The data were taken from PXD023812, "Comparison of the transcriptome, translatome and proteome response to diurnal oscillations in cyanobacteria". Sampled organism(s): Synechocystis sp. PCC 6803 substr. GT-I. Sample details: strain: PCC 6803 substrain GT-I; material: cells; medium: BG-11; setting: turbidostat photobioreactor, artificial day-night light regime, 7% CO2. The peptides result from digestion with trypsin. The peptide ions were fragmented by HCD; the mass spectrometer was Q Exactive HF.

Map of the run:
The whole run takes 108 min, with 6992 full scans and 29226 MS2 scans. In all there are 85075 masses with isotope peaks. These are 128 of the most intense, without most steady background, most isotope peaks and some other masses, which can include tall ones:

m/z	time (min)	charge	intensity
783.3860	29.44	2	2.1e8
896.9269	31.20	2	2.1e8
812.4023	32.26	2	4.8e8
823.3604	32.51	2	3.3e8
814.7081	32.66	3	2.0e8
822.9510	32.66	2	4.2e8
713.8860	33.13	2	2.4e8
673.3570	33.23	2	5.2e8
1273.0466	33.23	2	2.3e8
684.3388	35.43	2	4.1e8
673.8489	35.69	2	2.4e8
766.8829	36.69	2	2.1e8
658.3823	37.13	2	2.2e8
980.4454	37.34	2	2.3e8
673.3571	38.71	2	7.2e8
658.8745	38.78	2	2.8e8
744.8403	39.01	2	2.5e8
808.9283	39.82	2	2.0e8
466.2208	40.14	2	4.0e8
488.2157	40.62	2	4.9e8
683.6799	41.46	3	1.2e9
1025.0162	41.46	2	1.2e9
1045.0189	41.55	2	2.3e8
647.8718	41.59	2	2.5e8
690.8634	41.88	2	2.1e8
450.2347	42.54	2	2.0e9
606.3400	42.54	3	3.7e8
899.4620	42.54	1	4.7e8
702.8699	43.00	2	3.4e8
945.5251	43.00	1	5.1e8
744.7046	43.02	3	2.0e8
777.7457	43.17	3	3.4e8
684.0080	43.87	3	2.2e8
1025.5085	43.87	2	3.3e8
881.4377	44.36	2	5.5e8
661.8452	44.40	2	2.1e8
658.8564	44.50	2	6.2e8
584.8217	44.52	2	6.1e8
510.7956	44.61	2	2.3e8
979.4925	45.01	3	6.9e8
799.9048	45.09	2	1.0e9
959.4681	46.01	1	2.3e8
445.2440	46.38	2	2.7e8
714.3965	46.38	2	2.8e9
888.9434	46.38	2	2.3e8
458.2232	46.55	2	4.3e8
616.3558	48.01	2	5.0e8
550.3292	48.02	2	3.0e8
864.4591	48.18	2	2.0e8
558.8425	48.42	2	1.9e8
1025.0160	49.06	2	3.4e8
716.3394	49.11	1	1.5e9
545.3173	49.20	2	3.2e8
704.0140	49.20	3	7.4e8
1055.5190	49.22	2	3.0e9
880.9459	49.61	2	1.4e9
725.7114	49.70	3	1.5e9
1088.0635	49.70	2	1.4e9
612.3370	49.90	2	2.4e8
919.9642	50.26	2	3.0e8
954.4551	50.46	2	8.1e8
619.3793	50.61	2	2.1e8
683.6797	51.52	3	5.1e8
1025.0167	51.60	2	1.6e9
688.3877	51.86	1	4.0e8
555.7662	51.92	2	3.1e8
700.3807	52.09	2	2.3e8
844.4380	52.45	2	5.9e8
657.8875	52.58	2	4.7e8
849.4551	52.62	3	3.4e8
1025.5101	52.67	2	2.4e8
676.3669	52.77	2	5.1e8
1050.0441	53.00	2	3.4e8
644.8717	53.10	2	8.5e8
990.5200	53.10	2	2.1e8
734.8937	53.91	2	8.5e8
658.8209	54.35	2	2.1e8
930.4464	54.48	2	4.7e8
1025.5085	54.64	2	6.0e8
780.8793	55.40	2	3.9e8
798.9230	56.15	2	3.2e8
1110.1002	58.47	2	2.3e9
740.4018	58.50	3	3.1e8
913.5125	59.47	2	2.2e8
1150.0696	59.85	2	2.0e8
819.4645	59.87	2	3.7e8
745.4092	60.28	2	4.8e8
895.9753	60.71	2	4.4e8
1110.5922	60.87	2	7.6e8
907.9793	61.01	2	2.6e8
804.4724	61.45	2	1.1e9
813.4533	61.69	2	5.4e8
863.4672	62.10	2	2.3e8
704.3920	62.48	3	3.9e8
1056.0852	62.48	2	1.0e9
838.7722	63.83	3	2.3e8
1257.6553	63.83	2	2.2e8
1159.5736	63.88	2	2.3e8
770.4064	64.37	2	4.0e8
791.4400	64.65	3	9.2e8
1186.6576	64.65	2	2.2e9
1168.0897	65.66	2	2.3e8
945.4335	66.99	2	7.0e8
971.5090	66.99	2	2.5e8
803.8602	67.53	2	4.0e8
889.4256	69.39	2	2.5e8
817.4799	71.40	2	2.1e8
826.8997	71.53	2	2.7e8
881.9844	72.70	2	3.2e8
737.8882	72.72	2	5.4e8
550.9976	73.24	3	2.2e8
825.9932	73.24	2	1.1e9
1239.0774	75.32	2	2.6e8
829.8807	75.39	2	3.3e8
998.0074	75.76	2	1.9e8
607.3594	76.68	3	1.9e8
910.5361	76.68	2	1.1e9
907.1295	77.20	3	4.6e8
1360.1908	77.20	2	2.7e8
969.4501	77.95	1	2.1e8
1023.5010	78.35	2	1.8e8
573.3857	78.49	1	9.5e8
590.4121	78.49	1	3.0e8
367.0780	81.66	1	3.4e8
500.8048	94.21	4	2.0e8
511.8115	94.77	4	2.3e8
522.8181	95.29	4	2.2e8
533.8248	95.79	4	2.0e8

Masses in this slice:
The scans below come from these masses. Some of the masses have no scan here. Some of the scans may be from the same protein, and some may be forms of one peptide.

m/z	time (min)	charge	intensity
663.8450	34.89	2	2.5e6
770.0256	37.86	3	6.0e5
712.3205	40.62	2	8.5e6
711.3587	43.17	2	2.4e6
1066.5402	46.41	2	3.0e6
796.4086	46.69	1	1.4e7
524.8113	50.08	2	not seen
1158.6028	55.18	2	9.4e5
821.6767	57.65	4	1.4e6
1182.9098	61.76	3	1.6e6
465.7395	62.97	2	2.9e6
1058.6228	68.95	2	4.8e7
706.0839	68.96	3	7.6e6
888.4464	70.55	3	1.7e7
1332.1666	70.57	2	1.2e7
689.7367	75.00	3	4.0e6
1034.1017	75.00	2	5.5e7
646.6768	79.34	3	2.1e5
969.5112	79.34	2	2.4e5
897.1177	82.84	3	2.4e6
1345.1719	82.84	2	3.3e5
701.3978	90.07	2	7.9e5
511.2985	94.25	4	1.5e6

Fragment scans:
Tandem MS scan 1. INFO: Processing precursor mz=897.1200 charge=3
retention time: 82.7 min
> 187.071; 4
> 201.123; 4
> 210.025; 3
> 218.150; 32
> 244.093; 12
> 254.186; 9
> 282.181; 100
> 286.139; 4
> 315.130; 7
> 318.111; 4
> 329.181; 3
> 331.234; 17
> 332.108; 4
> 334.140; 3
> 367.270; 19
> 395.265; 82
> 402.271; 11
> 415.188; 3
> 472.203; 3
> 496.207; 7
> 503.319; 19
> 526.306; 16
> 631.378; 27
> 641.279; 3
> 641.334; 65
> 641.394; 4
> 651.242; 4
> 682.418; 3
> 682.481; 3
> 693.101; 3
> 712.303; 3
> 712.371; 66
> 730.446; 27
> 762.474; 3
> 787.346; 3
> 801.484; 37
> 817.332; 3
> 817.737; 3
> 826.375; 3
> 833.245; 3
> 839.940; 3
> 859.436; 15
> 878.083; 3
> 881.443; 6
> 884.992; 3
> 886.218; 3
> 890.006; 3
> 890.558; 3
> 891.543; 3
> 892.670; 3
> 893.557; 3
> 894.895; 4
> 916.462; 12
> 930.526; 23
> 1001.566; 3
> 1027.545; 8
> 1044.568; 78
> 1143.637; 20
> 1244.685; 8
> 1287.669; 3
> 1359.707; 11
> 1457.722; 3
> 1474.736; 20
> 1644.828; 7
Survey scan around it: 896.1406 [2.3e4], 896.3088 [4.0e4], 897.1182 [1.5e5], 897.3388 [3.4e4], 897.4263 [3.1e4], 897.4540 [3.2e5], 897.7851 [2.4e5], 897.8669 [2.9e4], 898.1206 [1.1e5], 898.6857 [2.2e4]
Marked peaks: y2 +AK 218.150 | y3 +I 331.234 | y4 +A 402.271 | y5 +T 503.319 | y6 +Q 631.378 | y7 +V 730.446 | y8 +A 801.484 | y9 +E 930.526 | y10 +N 1044.568 | y11 +V 1143.637 | y12 +T 1244.685 | y13 +D 1359.707 | y14 +D 1474.736 | b3 +(+26)-VGV 282.181 | b4 +I 395.265 | b5 +M 526.306 | b6 +D 641.334 | b7 +A 712.371 | b8 +F 859.436 | b9 +G 916.462 | y2-NH3 201.123 | y10-NH3 1027.545 | y14-NH3 1457.722 | a3 254.186 | a4 367.270 | int. DA 187.071 | int. NE 244.093 | int. GLD 286.139 | int. NEA 315.130 | int. MDA 318.111 | int. VQT 329.181 | int. DDT 332.108 | int. DAF 334.140
Proposed peptide: (+26)-VGVIMDAFGEGLDDTVNEAVQTAIAK
Match probability: 90%
Other candidates: none
Source protein: Glutamyl-tRNA(Gln) amidotransferase subunit A (gatA, P73558)

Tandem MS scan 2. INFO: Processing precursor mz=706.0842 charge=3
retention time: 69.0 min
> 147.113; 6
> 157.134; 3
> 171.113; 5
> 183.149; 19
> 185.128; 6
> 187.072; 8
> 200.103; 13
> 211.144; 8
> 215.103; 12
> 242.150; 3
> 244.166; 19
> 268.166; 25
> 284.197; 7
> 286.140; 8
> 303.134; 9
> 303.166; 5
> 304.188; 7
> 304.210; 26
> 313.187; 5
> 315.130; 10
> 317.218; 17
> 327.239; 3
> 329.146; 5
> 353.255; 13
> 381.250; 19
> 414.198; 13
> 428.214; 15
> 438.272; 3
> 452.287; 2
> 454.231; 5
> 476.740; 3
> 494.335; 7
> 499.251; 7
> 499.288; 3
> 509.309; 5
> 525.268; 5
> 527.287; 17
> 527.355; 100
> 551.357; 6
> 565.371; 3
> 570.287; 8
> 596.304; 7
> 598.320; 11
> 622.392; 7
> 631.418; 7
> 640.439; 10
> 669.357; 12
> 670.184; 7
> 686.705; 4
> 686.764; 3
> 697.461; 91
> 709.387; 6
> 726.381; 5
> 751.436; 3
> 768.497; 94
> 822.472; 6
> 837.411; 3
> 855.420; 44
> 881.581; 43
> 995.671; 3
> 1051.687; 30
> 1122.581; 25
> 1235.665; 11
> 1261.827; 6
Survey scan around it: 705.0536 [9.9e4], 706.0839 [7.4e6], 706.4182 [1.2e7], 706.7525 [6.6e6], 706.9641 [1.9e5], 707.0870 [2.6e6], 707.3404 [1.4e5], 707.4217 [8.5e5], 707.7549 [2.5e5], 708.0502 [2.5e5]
Marked peaks: y1 +K 147.113 | y3 +GI 317.218 | y5 +PI 527.355 | y6 +I 640.439 | y7 +G 697.461 | y8 +A 768.497 | y9 +L 881.581 | y11 +GL 1051.687 | y13 +PI 1261.827 | y13²⁺ 631.418 | b2 +VD 215.103 | b3 +A 286.140 | b4 +Q 414.198 | b5 +I 527.287 | b6 +A 598.320 | b7 +A 669.357 | b8 +G 726.381 | b9 +E 855.420 | b12 +PIG 1122.581 | b13 +L 1235.665 | b9-H2O 837.411 | a5 499.288 | int. IA-CO 157.134 | int. IG 171.113 | int. PI-CO 183.149 | int. IA 185.128 | int. DA 187.072 | int. AQ 200.103 | int. PI 211.144 | int. QI 242.150 | int. PIG 268.166 | int. IGL 284.197 | int. AQI 313.187 | int. DAQ 315.130 | int. AAGE 329.146 | int. PIGL 381.250 | int. DAQI 428.214 | int. PIGLL 494.335 | int. PIGLLA 565.371
Proposed peptide: VDAQIAAGEPIGLLAGIPIGIK
Match probability: 99%
Other candidates: none
Source protein: Glutamyl-tRNA(Gln) amidotransferase subunit A (gatA, P73558)

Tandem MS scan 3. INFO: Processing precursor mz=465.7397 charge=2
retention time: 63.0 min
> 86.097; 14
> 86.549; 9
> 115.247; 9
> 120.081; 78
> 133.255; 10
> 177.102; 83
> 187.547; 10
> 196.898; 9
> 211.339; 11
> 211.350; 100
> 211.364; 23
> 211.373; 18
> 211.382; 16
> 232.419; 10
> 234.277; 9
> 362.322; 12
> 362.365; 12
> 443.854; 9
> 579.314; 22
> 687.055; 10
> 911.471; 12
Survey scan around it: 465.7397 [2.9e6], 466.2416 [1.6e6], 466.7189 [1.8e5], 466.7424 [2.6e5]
Marked peaks: y5 579.314 | a2 177.102 | immonium L/I 86.097 | immonium F 120.081
Proposed peptide: GFFDLFGK
Match probability: 60%
Other candidates: none of these (40%)
Source protein: Peptide methionine sulfoxide reductase MsrA 1 (msrA1, P72622), if the peptide is right

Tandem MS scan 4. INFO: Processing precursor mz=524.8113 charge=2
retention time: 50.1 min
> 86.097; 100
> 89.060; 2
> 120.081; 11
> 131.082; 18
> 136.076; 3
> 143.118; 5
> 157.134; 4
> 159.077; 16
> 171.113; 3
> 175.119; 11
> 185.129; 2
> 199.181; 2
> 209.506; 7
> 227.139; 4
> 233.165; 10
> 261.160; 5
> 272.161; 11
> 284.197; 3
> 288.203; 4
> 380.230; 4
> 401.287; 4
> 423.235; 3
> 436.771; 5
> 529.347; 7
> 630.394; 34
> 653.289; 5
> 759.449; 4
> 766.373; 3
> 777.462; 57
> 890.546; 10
Marked peaks: y1 +R 175.119 | y2 +L 288.203 | y3 +L 401.287 | y4 +Q 529.347 | y5 +T 630.394 | y6 +F 777.462 | y7 +I 890.546 | b2 +SA 159.077 | b3 +I 272.161 | y6-H2O 759.449 | y6-H2O²⁺ 380.230 | y7-H2O²⁺ 436.771 | a2 131.082 | int. AI-CO 157.134 | int. AI 185.129 | int. IF-CO 233.165 | int. IF 261.160 | immonium L/I 86.097 | immonium F 120.081
Proposed peptide: SAIFTQLLR
Match probability: 99%
Other candidates: none
Source protein: Sll1273 protein (sll1273, P73541)

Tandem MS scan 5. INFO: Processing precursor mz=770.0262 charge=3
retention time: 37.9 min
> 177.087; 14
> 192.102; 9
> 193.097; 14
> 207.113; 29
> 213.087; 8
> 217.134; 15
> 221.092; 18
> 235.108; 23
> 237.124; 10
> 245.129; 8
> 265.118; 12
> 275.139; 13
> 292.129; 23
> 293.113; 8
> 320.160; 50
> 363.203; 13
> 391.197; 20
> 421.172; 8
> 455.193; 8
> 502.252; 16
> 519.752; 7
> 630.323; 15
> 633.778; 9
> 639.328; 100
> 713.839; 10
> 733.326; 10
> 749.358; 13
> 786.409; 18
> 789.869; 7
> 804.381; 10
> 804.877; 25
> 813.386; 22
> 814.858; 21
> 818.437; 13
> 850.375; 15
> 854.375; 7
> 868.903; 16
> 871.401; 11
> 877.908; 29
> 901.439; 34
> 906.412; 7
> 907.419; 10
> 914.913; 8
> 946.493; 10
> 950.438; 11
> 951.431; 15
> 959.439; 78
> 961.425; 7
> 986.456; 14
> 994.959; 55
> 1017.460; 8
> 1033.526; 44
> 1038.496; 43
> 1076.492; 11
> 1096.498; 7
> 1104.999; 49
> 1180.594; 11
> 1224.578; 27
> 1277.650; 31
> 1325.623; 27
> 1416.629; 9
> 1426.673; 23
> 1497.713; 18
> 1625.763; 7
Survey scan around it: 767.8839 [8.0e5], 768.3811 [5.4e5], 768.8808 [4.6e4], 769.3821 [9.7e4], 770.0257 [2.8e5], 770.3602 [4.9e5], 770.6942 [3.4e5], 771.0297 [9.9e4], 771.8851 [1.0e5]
Marked peaks: y2 +SA 177.087 | y5 +PDL 502.252 | y7 +RQ 786.409 | y8 +D 901.439 | y9 +H 1038.496 | y9²⁺ 519.752 | y10 +W 1224.578 | y11 +T 1325.623 | y12 +T 1426.673 | y12²⁺ 713.839 | y13 +A 1497.713 | y13²⁺ 749.358 | y14 +Q 1625.763 | y14²⁺ 813.386 | y15²⁺ +E 877.908 | y16²⁺ +Y 959.439 | y17²⁺ +A 994.959 | y18²⁺ +Y 1076.492 | y19²⁺ +G 1104.999 | b3 +VGY 320.160 | b4 +A 391.197 | y14-H2O²⁺ 804.381 | y14-NH3²⁺ 804.877 | y15-H2O²⁺ 868.903 | y16-H2O²⁺ 950.438 | a4 363.203 | int. GY-CO 193.097 | int. YA-CO 207.113 | int. PD 213.087 | int. GY 221.092 | int. YA 235.108 | int. YE-CO 265.118 | int. GYA 292.129 | int. YE 293.113 | int. YEQ 421.172 | int. GYAY 455.193
Proposed peptide: VGYAYEQATTWHDRQPDLSA
Match probability: 99%
Other candidates: none
Source protein: Glutamyl-tRNA(Gln) amidotransferase subunit A (gatA, P73558)

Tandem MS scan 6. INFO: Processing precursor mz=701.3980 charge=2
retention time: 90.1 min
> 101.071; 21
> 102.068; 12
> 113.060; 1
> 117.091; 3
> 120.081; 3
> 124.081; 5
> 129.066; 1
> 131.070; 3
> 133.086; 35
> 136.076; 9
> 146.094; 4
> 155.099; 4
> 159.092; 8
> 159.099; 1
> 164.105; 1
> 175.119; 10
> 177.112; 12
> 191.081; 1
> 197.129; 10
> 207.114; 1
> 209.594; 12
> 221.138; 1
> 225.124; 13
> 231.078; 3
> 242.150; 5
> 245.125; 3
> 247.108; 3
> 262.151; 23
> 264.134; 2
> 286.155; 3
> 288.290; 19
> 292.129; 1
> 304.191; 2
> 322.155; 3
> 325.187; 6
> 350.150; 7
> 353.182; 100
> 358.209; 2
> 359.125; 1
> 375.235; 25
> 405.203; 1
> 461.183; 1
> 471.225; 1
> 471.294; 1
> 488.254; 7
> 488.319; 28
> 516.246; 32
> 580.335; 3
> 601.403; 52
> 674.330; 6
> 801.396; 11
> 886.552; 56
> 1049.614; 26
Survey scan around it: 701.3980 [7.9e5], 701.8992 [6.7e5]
Marked peaks: y1 +R 175.119 | y2 +S 262.151 | y3 +L 375.235 | y4 +L 488.319 | y5 +L 601.403 | y7 +WV 886.552 | y8 +Y 1049.614 | b2 +(pyro)-QL 225.124 | b3 +Q 353.182 | b4 +Y 516.246 | b6 +WV 801.396 | y2-NH3 245.125 | y3-NH3 358.209 | y4-NH3 471.294 | y9-H2O²⁺ 580.335 | b2-H2O 207.114 | a2 197.129 | a3 325.187 | a4 488.254 | int. LQ 242.150 | int. QY-CO 264.134 | int. WV 286.155 | int. QY 292.129 | int. YW-CO 322.155 | int. YW 350.150 | immonium Q 101.071 | immonium Y 136.076 | immonium W 159.092
Proposed peptide: (pyro)-QLQYWVLLLSR
Match probability: 99%
Other candidates: none
Source protein: Sll1830 protein (sll1830, P73120)

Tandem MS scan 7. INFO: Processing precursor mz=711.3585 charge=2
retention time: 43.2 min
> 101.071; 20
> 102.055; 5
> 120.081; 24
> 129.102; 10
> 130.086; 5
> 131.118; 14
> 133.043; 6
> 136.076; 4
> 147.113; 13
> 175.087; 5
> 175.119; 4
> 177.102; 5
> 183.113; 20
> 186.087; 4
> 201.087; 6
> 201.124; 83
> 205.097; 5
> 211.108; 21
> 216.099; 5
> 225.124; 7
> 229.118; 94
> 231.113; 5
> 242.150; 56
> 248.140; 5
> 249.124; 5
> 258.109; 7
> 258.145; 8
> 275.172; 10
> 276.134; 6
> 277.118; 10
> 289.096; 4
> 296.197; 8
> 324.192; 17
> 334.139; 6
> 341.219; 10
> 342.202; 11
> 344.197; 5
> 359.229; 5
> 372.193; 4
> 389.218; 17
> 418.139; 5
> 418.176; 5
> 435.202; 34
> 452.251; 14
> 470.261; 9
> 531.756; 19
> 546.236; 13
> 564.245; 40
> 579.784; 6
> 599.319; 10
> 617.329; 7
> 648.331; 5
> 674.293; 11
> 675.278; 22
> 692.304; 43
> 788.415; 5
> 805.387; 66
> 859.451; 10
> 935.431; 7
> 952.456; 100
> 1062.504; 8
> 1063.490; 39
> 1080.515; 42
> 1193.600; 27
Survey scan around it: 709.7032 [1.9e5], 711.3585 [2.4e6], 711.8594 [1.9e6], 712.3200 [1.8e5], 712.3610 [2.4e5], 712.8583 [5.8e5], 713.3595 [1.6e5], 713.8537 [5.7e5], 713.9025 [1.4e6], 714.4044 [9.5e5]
Marked peaks: y1 +K 147.113 | y2 +Q 275.172 | y3 +C(cam) 435.202 | y4 +E 564.245 | y5 +Q 692.304 | y6 +L 805.387 | y7 +F 952.456 | y8 +Q 1080.515 | y9 +I 1193.600 | b2 +EV 229.118 | b3 +I 342.202 | b4 +Q 470.261 | b5 +F 617.329 | y1-H2O 129.102 | y1-NH3 130.086 | y2-NH3 258.145 | y3-NH3 418.176 | y4-H2O 546.236 | y5-H2O 674.293 | y5-NH3 675.278 | y7-NH3 935.431 | y8-H2O 1062.504 | y8-NH3 1063.490 | y8-H2O²⁺ 531.756 | b2-H2O 211.108 | b3-H2O 324.192 | b4-H2O 452.251 | b5-H2O 599.319 | a1 102.055 | a2 201.124 | int. IQ 242.150 | int. QF-CO 248.140 | int. QE 258.109 | int. QF 276.134 | int. C(cam)Q 289.096 | int. VIQ 341.219 | int. IQF 389.218 | int. QEC(cam) 418.139 | immonium Q 101.071 | immonium F 120.081 | immonium C(cam) 133.043
Proposed peptide: EVIQFLQEC(cam)QK
Match probability: 99%
Other candidates: none
Source protein: Sll1273 protein (sll1273, P73541)

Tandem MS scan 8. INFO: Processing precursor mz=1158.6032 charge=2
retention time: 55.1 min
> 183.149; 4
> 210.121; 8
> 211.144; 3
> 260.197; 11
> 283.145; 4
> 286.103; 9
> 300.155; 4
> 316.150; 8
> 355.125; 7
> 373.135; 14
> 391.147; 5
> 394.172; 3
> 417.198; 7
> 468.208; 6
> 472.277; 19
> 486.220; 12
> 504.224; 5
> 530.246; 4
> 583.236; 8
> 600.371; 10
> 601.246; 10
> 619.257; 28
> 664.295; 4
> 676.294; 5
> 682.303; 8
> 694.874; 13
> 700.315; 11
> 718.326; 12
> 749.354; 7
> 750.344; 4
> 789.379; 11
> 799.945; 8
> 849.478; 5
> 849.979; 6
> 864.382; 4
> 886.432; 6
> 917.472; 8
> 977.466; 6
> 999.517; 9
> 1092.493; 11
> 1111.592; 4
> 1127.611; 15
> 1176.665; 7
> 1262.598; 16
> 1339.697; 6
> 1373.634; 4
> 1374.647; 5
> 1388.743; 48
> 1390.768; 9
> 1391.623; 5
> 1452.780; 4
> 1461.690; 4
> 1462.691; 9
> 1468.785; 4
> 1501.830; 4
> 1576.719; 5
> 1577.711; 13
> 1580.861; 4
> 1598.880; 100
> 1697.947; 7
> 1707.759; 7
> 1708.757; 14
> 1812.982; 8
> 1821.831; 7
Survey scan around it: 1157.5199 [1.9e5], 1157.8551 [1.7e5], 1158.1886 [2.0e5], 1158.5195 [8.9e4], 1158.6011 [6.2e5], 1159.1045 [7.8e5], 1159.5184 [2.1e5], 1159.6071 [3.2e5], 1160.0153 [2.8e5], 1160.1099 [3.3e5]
Marked peaks: y2 +LK 260.197 | y4 +PD 472.277 | y5 +K 600.371 | y10 1176.665 | y12 +PD 1388.743 | y12²⁺ 694.874 | y13 +I 1501.830 | y14 +P 1598.880 | y14²⁺ 799.945 | y15 +V 1697.947 | y15²⁺ 849.478 | y16 +D 1812.982 | b4 391.147 | b6 +LD 619.257 | b7 +V 718.326 | y14-H2O 1580.861 | b3-H2O 286.103 | b4-H2O 373.135 | b5-H2O 486.220 | b6-H2O 601.246 | b7-H2O 700.315 | int. PI-CO 183.149 | int. PI 211.144 | int. SLD 316.150 | int. TSLD 417.198 | int. PDYTQA 676.294 | y15²⁺ 13C 849.979
Proposed peptide: DSTSLDVPIPDYTQALKPDLK
Match probability: 99%
Other candidates: none
Source protein: Glutamyl-tRNA(Gln) amidotransferase subunit A (gatA, P73558)

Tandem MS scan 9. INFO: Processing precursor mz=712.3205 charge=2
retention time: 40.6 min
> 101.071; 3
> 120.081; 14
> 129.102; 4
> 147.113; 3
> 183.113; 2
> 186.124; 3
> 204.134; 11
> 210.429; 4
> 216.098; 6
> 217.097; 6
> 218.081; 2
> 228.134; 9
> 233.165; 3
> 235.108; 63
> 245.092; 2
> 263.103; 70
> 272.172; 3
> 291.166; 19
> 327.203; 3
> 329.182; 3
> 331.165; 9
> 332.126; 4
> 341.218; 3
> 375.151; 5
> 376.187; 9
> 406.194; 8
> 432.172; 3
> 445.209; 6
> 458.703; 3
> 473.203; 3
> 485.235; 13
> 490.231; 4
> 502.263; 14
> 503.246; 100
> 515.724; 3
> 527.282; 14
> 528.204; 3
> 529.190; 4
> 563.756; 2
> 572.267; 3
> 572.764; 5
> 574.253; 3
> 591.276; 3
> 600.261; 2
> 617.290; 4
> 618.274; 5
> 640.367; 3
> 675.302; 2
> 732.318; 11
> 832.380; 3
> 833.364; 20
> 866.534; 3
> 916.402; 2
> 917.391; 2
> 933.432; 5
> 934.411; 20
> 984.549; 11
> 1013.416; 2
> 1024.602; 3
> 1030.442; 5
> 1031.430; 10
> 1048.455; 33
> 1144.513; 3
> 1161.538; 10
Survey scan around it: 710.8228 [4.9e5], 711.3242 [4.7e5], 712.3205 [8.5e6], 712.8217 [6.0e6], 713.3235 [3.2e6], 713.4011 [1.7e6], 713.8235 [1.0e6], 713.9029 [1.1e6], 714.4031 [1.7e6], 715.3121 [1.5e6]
Marked peaks: no assignments
Proposed peptide: no reliable match

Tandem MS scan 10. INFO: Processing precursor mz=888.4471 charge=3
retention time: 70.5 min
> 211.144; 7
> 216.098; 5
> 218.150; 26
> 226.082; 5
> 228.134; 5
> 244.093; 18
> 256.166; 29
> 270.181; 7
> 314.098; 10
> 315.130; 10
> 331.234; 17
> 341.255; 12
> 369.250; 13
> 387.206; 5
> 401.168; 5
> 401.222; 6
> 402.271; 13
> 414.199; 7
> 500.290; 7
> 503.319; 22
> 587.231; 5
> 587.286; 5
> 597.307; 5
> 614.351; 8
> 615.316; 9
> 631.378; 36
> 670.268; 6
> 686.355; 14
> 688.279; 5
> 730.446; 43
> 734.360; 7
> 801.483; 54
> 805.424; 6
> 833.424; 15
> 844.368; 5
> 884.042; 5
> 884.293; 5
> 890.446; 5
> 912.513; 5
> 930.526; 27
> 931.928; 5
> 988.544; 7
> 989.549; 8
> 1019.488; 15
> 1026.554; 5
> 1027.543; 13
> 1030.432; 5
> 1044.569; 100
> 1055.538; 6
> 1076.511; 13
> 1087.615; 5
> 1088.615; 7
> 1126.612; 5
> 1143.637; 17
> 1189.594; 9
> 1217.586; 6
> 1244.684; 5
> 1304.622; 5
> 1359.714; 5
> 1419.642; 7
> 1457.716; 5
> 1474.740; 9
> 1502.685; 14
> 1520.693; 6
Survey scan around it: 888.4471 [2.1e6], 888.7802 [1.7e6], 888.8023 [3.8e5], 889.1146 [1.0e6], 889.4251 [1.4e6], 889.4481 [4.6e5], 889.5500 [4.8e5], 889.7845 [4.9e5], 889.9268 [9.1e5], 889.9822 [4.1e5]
Compared with scan 1, the neutral mass is about 26.02 Da lighter. The peaks in common include that scan's y7, y8, y9, y10, y11, y12, y13 and y14. Shifted by that mass: that scan's b3 to 256.166, b4 to 369.250, b5 to 500.290, b6 to 615.316, b7 to 686.355.
Marked peaks: y2 +AK 218.150 | y3 +I 331.234 | y4 +A 402.271 | y5 +T 503.319 | y6 +Q 631.378 | y7 +V 730.446 | y8 +A 801.483 | y9 +E 930.526 | y10 +N 1044.569 | y11 +V 1143.637 | y12 +T 1244.684 | y13 +D 1359.714 | y14 +D 1474.740 | b3 +VGV 256.166 | b4 +I 369.250 | b5 +M 500.290 | b6 +D 615.316 | b7 +A 686.355 | b8 +F 833.424 | b9 +G 890.446 | b10 +E 1019.488 | b11 +G 1076.511 | b12 +L 1189.594 | b13 +D 1304.622 | b14 +D 1419.642 | b15 +T 1520.693 | y6-NH3 614.351 | y9-H2O 912.513 | y10-H2O 1026.554 | y10-NH3 1027.543 | y11-NH3 1126.612 | y14-NH3 1457.716 | b6-H2O 597.307 | b15-H2O 1502.685 | a4 341.255 | a8 805.424 | int. NE-CO 216.098 | int. NE-H2O 226.082 | int. VQ 228.134 | int. NE 244.093 | int. GVI 270.181 | int. NEA 315.130 | int. GLDD 401.168 | int. GVIM 401.222 | int. VNEA 414.199
Proposed peptide: VGVIMDAFGEGLDDTVNEAVQTAIAK
Match probability: 99%
Other candidates: none
Source protein: Glutamyl-tRNA(Gln) amidotransferase subunit A (gatA, P73558)

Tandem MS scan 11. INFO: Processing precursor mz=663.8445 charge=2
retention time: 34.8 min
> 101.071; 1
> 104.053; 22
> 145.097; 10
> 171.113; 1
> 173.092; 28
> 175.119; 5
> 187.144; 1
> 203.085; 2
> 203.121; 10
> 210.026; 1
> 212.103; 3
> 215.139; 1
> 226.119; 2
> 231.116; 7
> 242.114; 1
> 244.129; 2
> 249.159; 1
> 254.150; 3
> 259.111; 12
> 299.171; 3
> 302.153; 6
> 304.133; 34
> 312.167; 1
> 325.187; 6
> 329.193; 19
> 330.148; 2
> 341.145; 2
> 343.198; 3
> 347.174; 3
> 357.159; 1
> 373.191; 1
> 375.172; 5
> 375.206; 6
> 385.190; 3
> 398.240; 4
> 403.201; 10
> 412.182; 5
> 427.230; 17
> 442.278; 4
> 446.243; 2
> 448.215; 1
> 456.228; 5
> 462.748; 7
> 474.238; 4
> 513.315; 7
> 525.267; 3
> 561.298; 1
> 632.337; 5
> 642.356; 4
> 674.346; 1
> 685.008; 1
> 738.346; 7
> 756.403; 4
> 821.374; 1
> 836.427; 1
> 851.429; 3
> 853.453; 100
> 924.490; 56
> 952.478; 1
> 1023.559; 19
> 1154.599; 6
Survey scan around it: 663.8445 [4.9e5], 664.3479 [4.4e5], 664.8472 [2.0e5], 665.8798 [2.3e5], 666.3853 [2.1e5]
Marked peaks: y1 +R 175.119 | y3 +PG 329.193 | y4 +L 442.278 | y5 +A 513.315 | y6 +E 642.356 | y7 +N 756.403 | y8 +P 853.453 | y8²⁺ 427.230 | y9 +A 924.490 | y9²⁺ 462.748 | y10 +V 1023.559 | y11 +M 1154.599 | b2 +TA 173.092 | b3 +M 304.133 | b4 +V 403.201 | b5 +A 474.238 | y3-NH3 312.167 | y8-NH3 836.427 | b4-H2O 385.190 | b5-H2O 456.228 | a2 145.097 | a4 375.206 | a5 446.243 | int. VA 171.113 | int. AM 203.085 | int. MV-CO 203.121 | int. PN 212.103 | int. MV 231.116 | int. AMV 302.153 | int. PNE 341.145 | int. AMVA 373.191 | int. APNE 412.182 | int. PNEAL 525.267 | immonium M 104.053
Proposed peptide: TAMVAPNEALPGR
Match probability: 99%
Other candidates: none
Source protein: Peptide methionine sulfoxide reductase MsrA 1 (msrA1, P72622)

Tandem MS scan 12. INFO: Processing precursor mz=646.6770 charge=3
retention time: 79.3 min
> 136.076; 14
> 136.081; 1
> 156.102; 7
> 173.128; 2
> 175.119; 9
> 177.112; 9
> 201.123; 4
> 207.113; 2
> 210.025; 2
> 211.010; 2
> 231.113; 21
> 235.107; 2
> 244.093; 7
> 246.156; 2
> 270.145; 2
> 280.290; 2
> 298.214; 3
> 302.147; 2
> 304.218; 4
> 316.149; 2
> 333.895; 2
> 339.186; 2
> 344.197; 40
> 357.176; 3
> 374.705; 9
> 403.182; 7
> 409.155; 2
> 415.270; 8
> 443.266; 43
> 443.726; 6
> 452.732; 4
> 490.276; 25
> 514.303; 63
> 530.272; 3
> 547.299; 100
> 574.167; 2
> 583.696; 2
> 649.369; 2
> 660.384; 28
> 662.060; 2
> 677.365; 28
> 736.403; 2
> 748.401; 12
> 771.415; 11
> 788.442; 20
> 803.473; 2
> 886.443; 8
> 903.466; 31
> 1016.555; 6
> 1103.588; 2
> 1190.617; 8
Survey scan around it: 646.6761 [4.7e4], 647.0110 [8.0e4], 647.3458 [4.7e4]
Marked peaks: y1 +R 175.119 | y2 +A 246.156 | y4 +PF 490.276 | y5 +G 547.299 | y6 +I 660.384 | y7 +Q 788.442 | y8 +D 903.466 | y9 +L 1016.555 | y10 +S 1103.588 | y11 +S 1190.617 | b2 +(+26)-FG 231.113 | b3 +L 344.197 | b4 +V 443.266 | b5 +A 514.303 | b6 +Y 677.365 | b7 +A 748.401 | y5-NH3 530.272 | y7-NH3 771.415 | y8-NH3 886.443 | y8-NH3²⁺ 443.726 | a4 415.270 | a6 649.369 | int. SL-CO 173.128 | int. SL 201.123 | int. AY-CO 207.113 | int. AY 235.107 | int. DQ 244.093 | int. GPF 302.147 | int. SLD 316.149 | int. LDQ 357.176 | int. SSLD 403.182 | immonium Y 136.076
Proposed peptide: (+26)-FGLVAYASSLDQIGPFAR
Match probability: 90%
Other candidates: none
Source protein: Glutamyl-tRNA(Gln) amidotransferase subunit A (gatA, P73558)

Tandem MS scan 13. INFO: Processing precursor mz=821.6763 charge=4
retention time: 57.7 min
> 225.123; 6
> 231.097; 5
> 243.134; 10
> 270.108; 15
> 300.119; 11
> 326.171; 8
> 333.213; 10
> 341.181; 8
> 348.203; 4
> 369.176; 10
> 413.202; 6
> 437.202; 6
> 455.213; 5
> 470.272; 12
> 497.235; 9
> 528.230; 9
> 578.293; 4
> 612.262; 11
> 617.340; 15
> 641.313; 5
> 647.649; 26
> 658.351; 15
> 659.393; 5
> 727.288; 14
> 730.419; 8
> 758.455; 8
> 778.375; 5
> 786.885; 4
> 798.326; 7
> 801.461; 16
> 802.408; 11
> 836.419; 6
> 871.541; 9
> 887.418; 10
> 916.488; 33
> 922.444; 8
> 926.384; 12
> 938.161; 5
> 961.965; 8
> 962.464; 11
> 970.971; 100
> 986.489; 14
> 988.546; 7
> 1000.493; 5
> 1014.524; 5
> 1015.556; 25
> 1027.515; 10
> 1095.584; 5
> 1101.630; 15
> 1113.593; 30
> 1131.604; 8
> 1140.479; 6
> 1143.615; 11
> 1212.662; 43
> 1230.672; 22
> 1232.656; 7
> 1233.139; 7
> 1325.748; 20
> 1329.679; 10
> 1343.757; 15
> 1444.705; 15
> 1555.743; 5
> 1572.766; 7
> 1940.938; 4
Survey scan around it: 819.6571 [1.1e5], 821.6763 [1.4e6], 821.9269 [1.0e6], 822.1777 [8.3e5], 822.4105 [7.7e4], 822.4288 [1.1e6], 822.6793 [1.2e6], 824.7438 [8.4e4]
Marked peaks: y3 +SVK 333.213 | y4 +H 470.272 | y5 +F 617.340 | y6 +L 730.419 | y7 +A 801.461 | y8 +D 916.488 | y9 +V 1015.556 | y10 +Q 1143.615 | y12 +DA 1329.679 | y13 +D 1444.705 | y14 +Q 1572.766 | y14²⁺ 786.885 | y15²⁺ +V 836.419 | y17²⁺ +GD 922.444 | y18 +P 1940.938 | y18²⁺ 970.971 | y18³⁺ 647.649 | y19²⁺ +L 1027.515 | y28³⁺ 1014.524 | b2 +EL 243.134 | b10 1131.604 | b11 +V 1230.672 | b12 +L 1343.757 | y14-NH3 1555.743 | y14-NH3²⁺ 778.375 | y18-H2O²⁺ 961.965 | y18-NH3²⁺ 962.464 | b2-H2O 225.123 | b3-H2O 326.171 | b4-H2O 455.213 | b7-H2O 802.408 | b10-H2O 1113.593 | b11-H2O 1212.662 | b12-H2O 1325.748 | int. TE 231.097 | int. PGD 270.108 | int. PLH 348.203 | int. PGDV 369.176 | int. PGDVQ 497.235 | int. PGDVQD 612.262
Proposed peptide: ELTEPLHPTLVLPGDVQDDAQVDALFHSVK
Match probability: 99%
Other candidates: none
Source protein: Enoyl-[acyl-carrier-protein] reductase [NADH] FabI (fabI, P73016)

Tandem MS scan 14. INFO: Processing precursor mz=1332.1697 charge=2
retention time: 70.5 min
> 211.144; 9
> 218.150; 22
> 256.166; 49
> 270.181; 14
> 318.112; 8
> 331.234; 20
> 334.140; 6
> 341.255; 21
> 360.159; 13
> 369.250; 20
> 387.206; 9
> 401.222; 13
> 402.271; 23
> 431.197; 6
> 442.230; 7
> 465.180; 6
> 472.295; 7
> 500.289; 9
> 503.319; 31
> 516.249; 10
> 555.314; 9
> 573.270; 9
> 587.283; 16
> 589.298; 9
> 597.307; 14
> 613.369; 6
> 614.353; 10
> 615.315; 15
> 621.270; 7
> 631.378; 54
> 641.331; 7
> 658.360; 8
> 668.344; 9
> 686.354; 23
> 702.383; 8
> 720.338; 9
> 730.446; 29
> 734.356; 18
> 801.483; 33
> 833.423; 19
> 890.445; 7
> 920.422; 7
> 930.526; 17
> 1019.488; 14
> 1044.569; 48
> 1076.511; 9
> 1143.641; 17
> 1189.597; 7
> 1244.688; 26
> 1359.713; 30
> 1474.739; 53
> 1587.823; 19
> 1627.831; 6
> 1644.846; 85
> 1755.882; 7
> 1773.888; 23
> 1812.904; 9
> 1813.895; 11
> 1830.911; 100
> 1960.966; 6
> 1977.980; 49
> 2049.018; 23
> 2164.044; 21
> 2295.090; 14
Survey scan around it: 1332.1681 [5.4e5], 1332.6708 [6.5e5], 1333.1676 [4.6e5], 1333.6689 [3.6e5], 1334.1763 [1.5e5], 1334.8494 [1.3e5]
The same neutral mass as scan 10, at another charge and at about the same time. Shared peaks include that scan's y7, y8, y9, y10, y11, y12, y13 and y14.
Marked peaks: y2 +AK 218.150 | y3 +I 331.234 | y4 +A 402.271 | y5 +T 503.319 | y6 +Q 631.378 | y7 +V 730.446 | y8 +A 801.483 | y9 +E 930.526 | y10 +N 1044.569 | y11 +V 1143.641 | y12 +T 1244.688 | y13 +D 1359.713 | y14 +D 1474.739 | y15 +L 1587.823 | y16 +G 1644.846 | y17 +E 1773.888 | y18 +G 1830.911 | y19 +F 1977.980 | y20 +A 2049.018 | y21 +D 2164.044 | y22 +M 2295.090 | b3 +VGV 256.166 | b4 +I 369.250 | b5 +M 500.289 | b6 +D 615.315 | b7 +A 686.354 | b8 +F 833.423 | b9 +G 890.445 | b10 +E 1019.488 | b11 +G 1076.511 | b12 +L 1189.597 | y6-H2O 613.369 | y6-NH3 614.353 | y16-NH3 1627.831 | y17-H2O 1755.882 | y18-H2O 1812.904 | y18-NH3 1813.895 | y19-NH3 1960.966 | b6-H2O 597.307 | b7-H2O 668.344 | a4 341.255 | a5 472.295 | a7 658.360 | int. GVI 270.181 | int. MDA 318.112 | int. DAF 334.140 | int. IMD 360.159 | int. GVIM 401.222 | int. IMDA 431.197 | int. MDAF 465.180
Proposed peptide: VGVIMDAFGEGLDDTVNEAVQTAIAK
Match probability: 99%
Other candidates: none
Source protein: Glutamyl-tRNA(Gln) amidotransferase subunit A (gatA, P73558)

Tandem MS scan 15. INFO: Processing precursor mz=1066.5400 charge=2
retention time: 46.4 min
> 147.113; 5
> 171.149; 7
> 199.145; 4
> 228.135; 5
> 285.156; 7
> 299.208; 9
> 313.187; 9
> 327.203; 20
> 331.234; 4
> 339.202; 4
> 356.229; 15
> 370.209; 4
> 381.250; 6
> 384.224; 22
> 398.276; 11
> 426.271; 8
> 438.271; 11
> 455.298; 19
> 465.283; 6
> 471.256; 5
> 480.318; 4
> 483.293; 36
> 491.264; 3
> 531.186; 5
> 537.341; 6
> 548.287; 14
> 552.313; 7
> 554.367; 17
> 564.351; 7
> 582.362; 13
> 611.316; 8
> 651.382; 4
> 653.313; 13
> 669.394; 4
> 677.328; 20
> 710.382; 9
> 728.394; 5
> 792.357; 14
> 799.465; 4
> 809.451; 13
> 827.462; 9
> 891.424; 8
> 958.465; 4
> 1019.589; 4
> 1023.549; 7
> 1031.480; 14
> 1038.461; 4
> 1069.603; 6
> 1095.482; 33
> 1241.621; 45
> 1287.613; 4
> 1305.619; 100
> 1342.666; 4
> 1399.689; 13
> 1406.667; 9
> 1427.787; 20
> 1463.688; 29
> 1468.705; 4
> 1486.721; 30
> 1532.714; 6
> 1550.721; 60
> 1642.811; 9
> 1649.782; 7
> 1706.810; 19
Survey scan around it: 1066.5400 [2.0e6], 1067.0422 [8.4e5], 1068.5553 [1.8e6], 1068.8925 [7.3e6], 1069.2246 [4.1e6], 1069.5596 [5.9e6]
Marked peaks: y1 +K 147.113 | y3 +AI 331.234 | y4 +C(cam) 491.264 | y5 +G 548.287 | y6 +E 677.328 | y7 +D 792.357 | y8 +V 891.424 | y9 +M(ox) 1038.461 | y10 +G 1095.482 | y12 +PI 1305.619 | y12²⁺ 653.313 | y13 +T 1406.667 | y14 +G 1463.688 | y15 +S 1550.721 | y16 +V 1649.782 | y17 +G 1706.810 | b2 +VV 199.145 | b4 +GG 313.187 | b5 +L 426.271 | b6 +G 483.293 | b7 +V 582.362 | b8 +S 669.394 | b10 +GT 827.462 | y10-CH4SO 1031.480 | y12-CH4SO 1241.621 | y12-H2O 1287.613 | y13-CH4SO 1342.666 | y14-CH4SO 1399.689 | y15-CH4SO 1486.721 | y15-H2O 1532.714 | y17-CH4SO 1642.811 | y20-H2O²⁺ 958.465 | b6-H2O 465.283 | b7-H2O 564.351 | b8-H2O 651.382 | b10-H2O 809.451 | b12-H2O 1019.589 | a2 171.149 | a5 398.276 | a6 455.298 | a7 554.367 | a10 799.465 | int. GGL 228.135 | int. GGLG 285.156 | int. VGGL 327.203
Proposed peptide: VVGGLGVSGTPIGM(ox)VDEGC(cam)AIK
Match probability: 99%
Other candidates: none
Source protein: Sll1307 protein (sll1307, P73596)

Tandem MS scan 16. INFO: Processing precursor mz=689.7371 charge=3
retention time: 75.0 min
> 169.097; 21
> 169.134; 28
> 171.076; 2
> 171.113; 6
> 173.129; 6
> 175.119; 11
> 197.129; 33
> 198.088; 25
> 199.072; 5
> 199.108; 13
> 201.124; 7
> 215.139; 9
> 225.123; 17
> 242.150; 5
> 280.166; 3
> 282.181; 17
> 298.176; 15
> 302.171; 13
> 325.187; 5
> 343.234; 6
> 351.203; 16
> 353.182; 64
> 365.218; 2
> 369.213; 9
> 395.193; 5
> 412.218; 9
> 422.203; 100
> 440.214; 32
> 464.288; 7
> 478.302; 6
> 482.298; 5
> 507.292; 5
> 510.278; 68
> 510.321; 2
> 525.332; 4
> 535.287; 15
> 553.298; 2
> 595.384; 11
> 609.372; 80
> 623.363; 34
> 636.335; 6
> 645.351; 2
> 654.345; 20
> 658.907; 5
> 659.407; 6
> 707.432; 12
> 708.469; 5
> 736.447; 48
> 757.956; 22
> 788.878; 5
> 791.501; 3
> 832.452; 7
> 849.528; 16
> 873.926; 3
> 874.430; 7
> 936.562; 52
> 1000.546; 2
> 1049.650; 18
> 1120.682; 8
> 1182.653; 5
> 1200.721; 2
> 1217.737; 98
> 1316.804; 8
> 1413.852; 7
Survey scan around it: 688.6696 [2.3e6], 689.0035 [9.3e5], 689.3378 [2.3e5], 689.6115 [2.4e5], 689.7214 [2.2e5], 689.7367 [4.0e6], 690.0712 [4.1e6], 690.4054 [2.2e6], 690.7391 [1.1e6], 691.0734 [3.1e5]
Marked peaks: y1 +R 175.119 | y4 +PTH 510.278 | y5 +L 623.363 | y6 +L 736.447 | y7 +I 849.528 | y8 +S 936.562 | y9 +L 1049.650 | y9²⁺ 525.332 | y10 +A 1120.682 | y11 +P 1217.737 | y11²⁺ 609.372 | y12 +V 1316.804 | y12²⁺ 658.907 | y13 +P 1413.852 | y13²⁺ 707.432 | y14²⁺ +T 757.956 | b2 +(pyro)-QL 225.123 | b3 +Q 353.182 | b4 +S 440.214 | b5 +L 553.298 | b6 +T 654.345 | b4-H2O 422.203 | b5-H2O 535.287 | b6-H2O 636.335 | b8-H2O 832.452 | b10-H2O 1000.546 | a2 197.129 | a3 325.187 | a4 412.218 | int. PA 169.097 | int. TP-CO 171.113 | int. SL-CO 173.129 | int. TP 199.108 | int. SL 201.124 | int. LT 215.139 | int. LQ 242.150 | int. TPV-H2O 280.166 | int. PAL 282.181 | int. TPV 298.176 | int. SLT 302.171 | int. PVPA 365.218 | int. PALS 369.213 | int. PVPAL 478.302 | int. PALSI 482.298 | int. PALSIL 595.384 | y12²⁺ 13C 659.407
Proposed peptide: (pyro)-QLQSLTPVPALSILLPTHR
Match probability: 99%
Other candidates: none
Source protein: Sll1830 protein (sll1830, P73120)

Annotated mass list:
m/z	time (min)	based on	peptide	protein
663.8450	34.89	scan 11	TAMVAPNEALPGR	msrA1
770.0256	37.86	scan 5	VGYAYEQATTWHDRQPDLSA	gatA
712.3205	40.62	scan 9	not assigned	-
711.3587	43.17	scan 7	EVIQFLQEC(cam)QK	Sll1273 protein (P73541)
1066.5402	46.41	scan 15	VVGGLGVSGTPIGM(ox)VDEGC(cam)AIK	Sll1307 protein (P73596)
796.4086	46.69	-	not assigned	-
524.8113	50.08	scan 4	SAIFTQLLR	Sll1273 protein (P73541)
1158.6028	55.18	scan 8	DSTSLDVPIPDYTQALKPDLK	gatA
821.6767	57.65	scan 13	ELTEPLHPTLVLPGDVQDDAQVDALFHSVK	fabI
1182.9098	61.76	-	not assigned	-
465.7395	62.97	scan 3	GFFDLFGK (uncertain)	msrA1, if the peptide is right
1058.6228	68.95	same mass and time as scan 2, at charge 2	VDAQIAAGEPIGLLAGIPIGIK	gatA
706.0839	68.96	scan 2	VDAQIAAGEPIGLLAGIPIGIK	gatA
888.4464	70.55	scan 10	VGVIMDAFGEGLDDTVNEAVQTAIAK	gatA
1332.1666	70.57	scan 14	VGVIMDAFGEGLDDTVNEAVQTAIAK	gatA
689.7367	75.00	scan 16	(pyro)-QLQSLTPVPALSILLPTHR	Sll1830 protein (P73120)
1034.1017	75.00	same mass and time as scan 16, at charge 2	(pyro)-QLQSLTPVPALSILLPTHR	Sll1830 protein (P73120)
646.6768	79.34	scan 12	(+26)-FGLVAYASSLDQIGPFAR	gatA
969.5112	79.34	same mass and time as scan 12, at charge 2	(+26)-FGLVAYASSLDQIGPFAR	gatA
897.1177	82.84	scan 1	(+26)-VGVIMDAFGEGLDDTVNEAVQTAIAK	gatA
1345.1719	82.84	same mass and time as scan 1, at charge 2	(+26)-VGVIMDAFGEGLDDTVNEAVQTAIAK	gatA
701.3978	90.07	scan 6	(pyro)-QLQYWVLLLSR	Sll1830 protein (P73120)
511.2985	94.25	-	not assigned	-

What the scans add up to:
- Scans 1, 2, 5, 8, 10, 12 and 14: 5 peptides of Glutamyl-tRNA(Gln) amidotransferase subunit A (gatA, P73558). These scans cover residues 54-75, 197-214, 233-253, 257-282 and 464-483 of its 483 residues.
- Scans 4 and 7: 2 peptides of Sll1273 protein (sll1273, P73541). These scans cover residues 56-64 and 330-340 of its 474 residues.
- Scans 6 and 16: 2 peptides of Sll1830 protein (sll1830, P73120). These scans cover residues 9-27 and 122-132 of its 358 residues.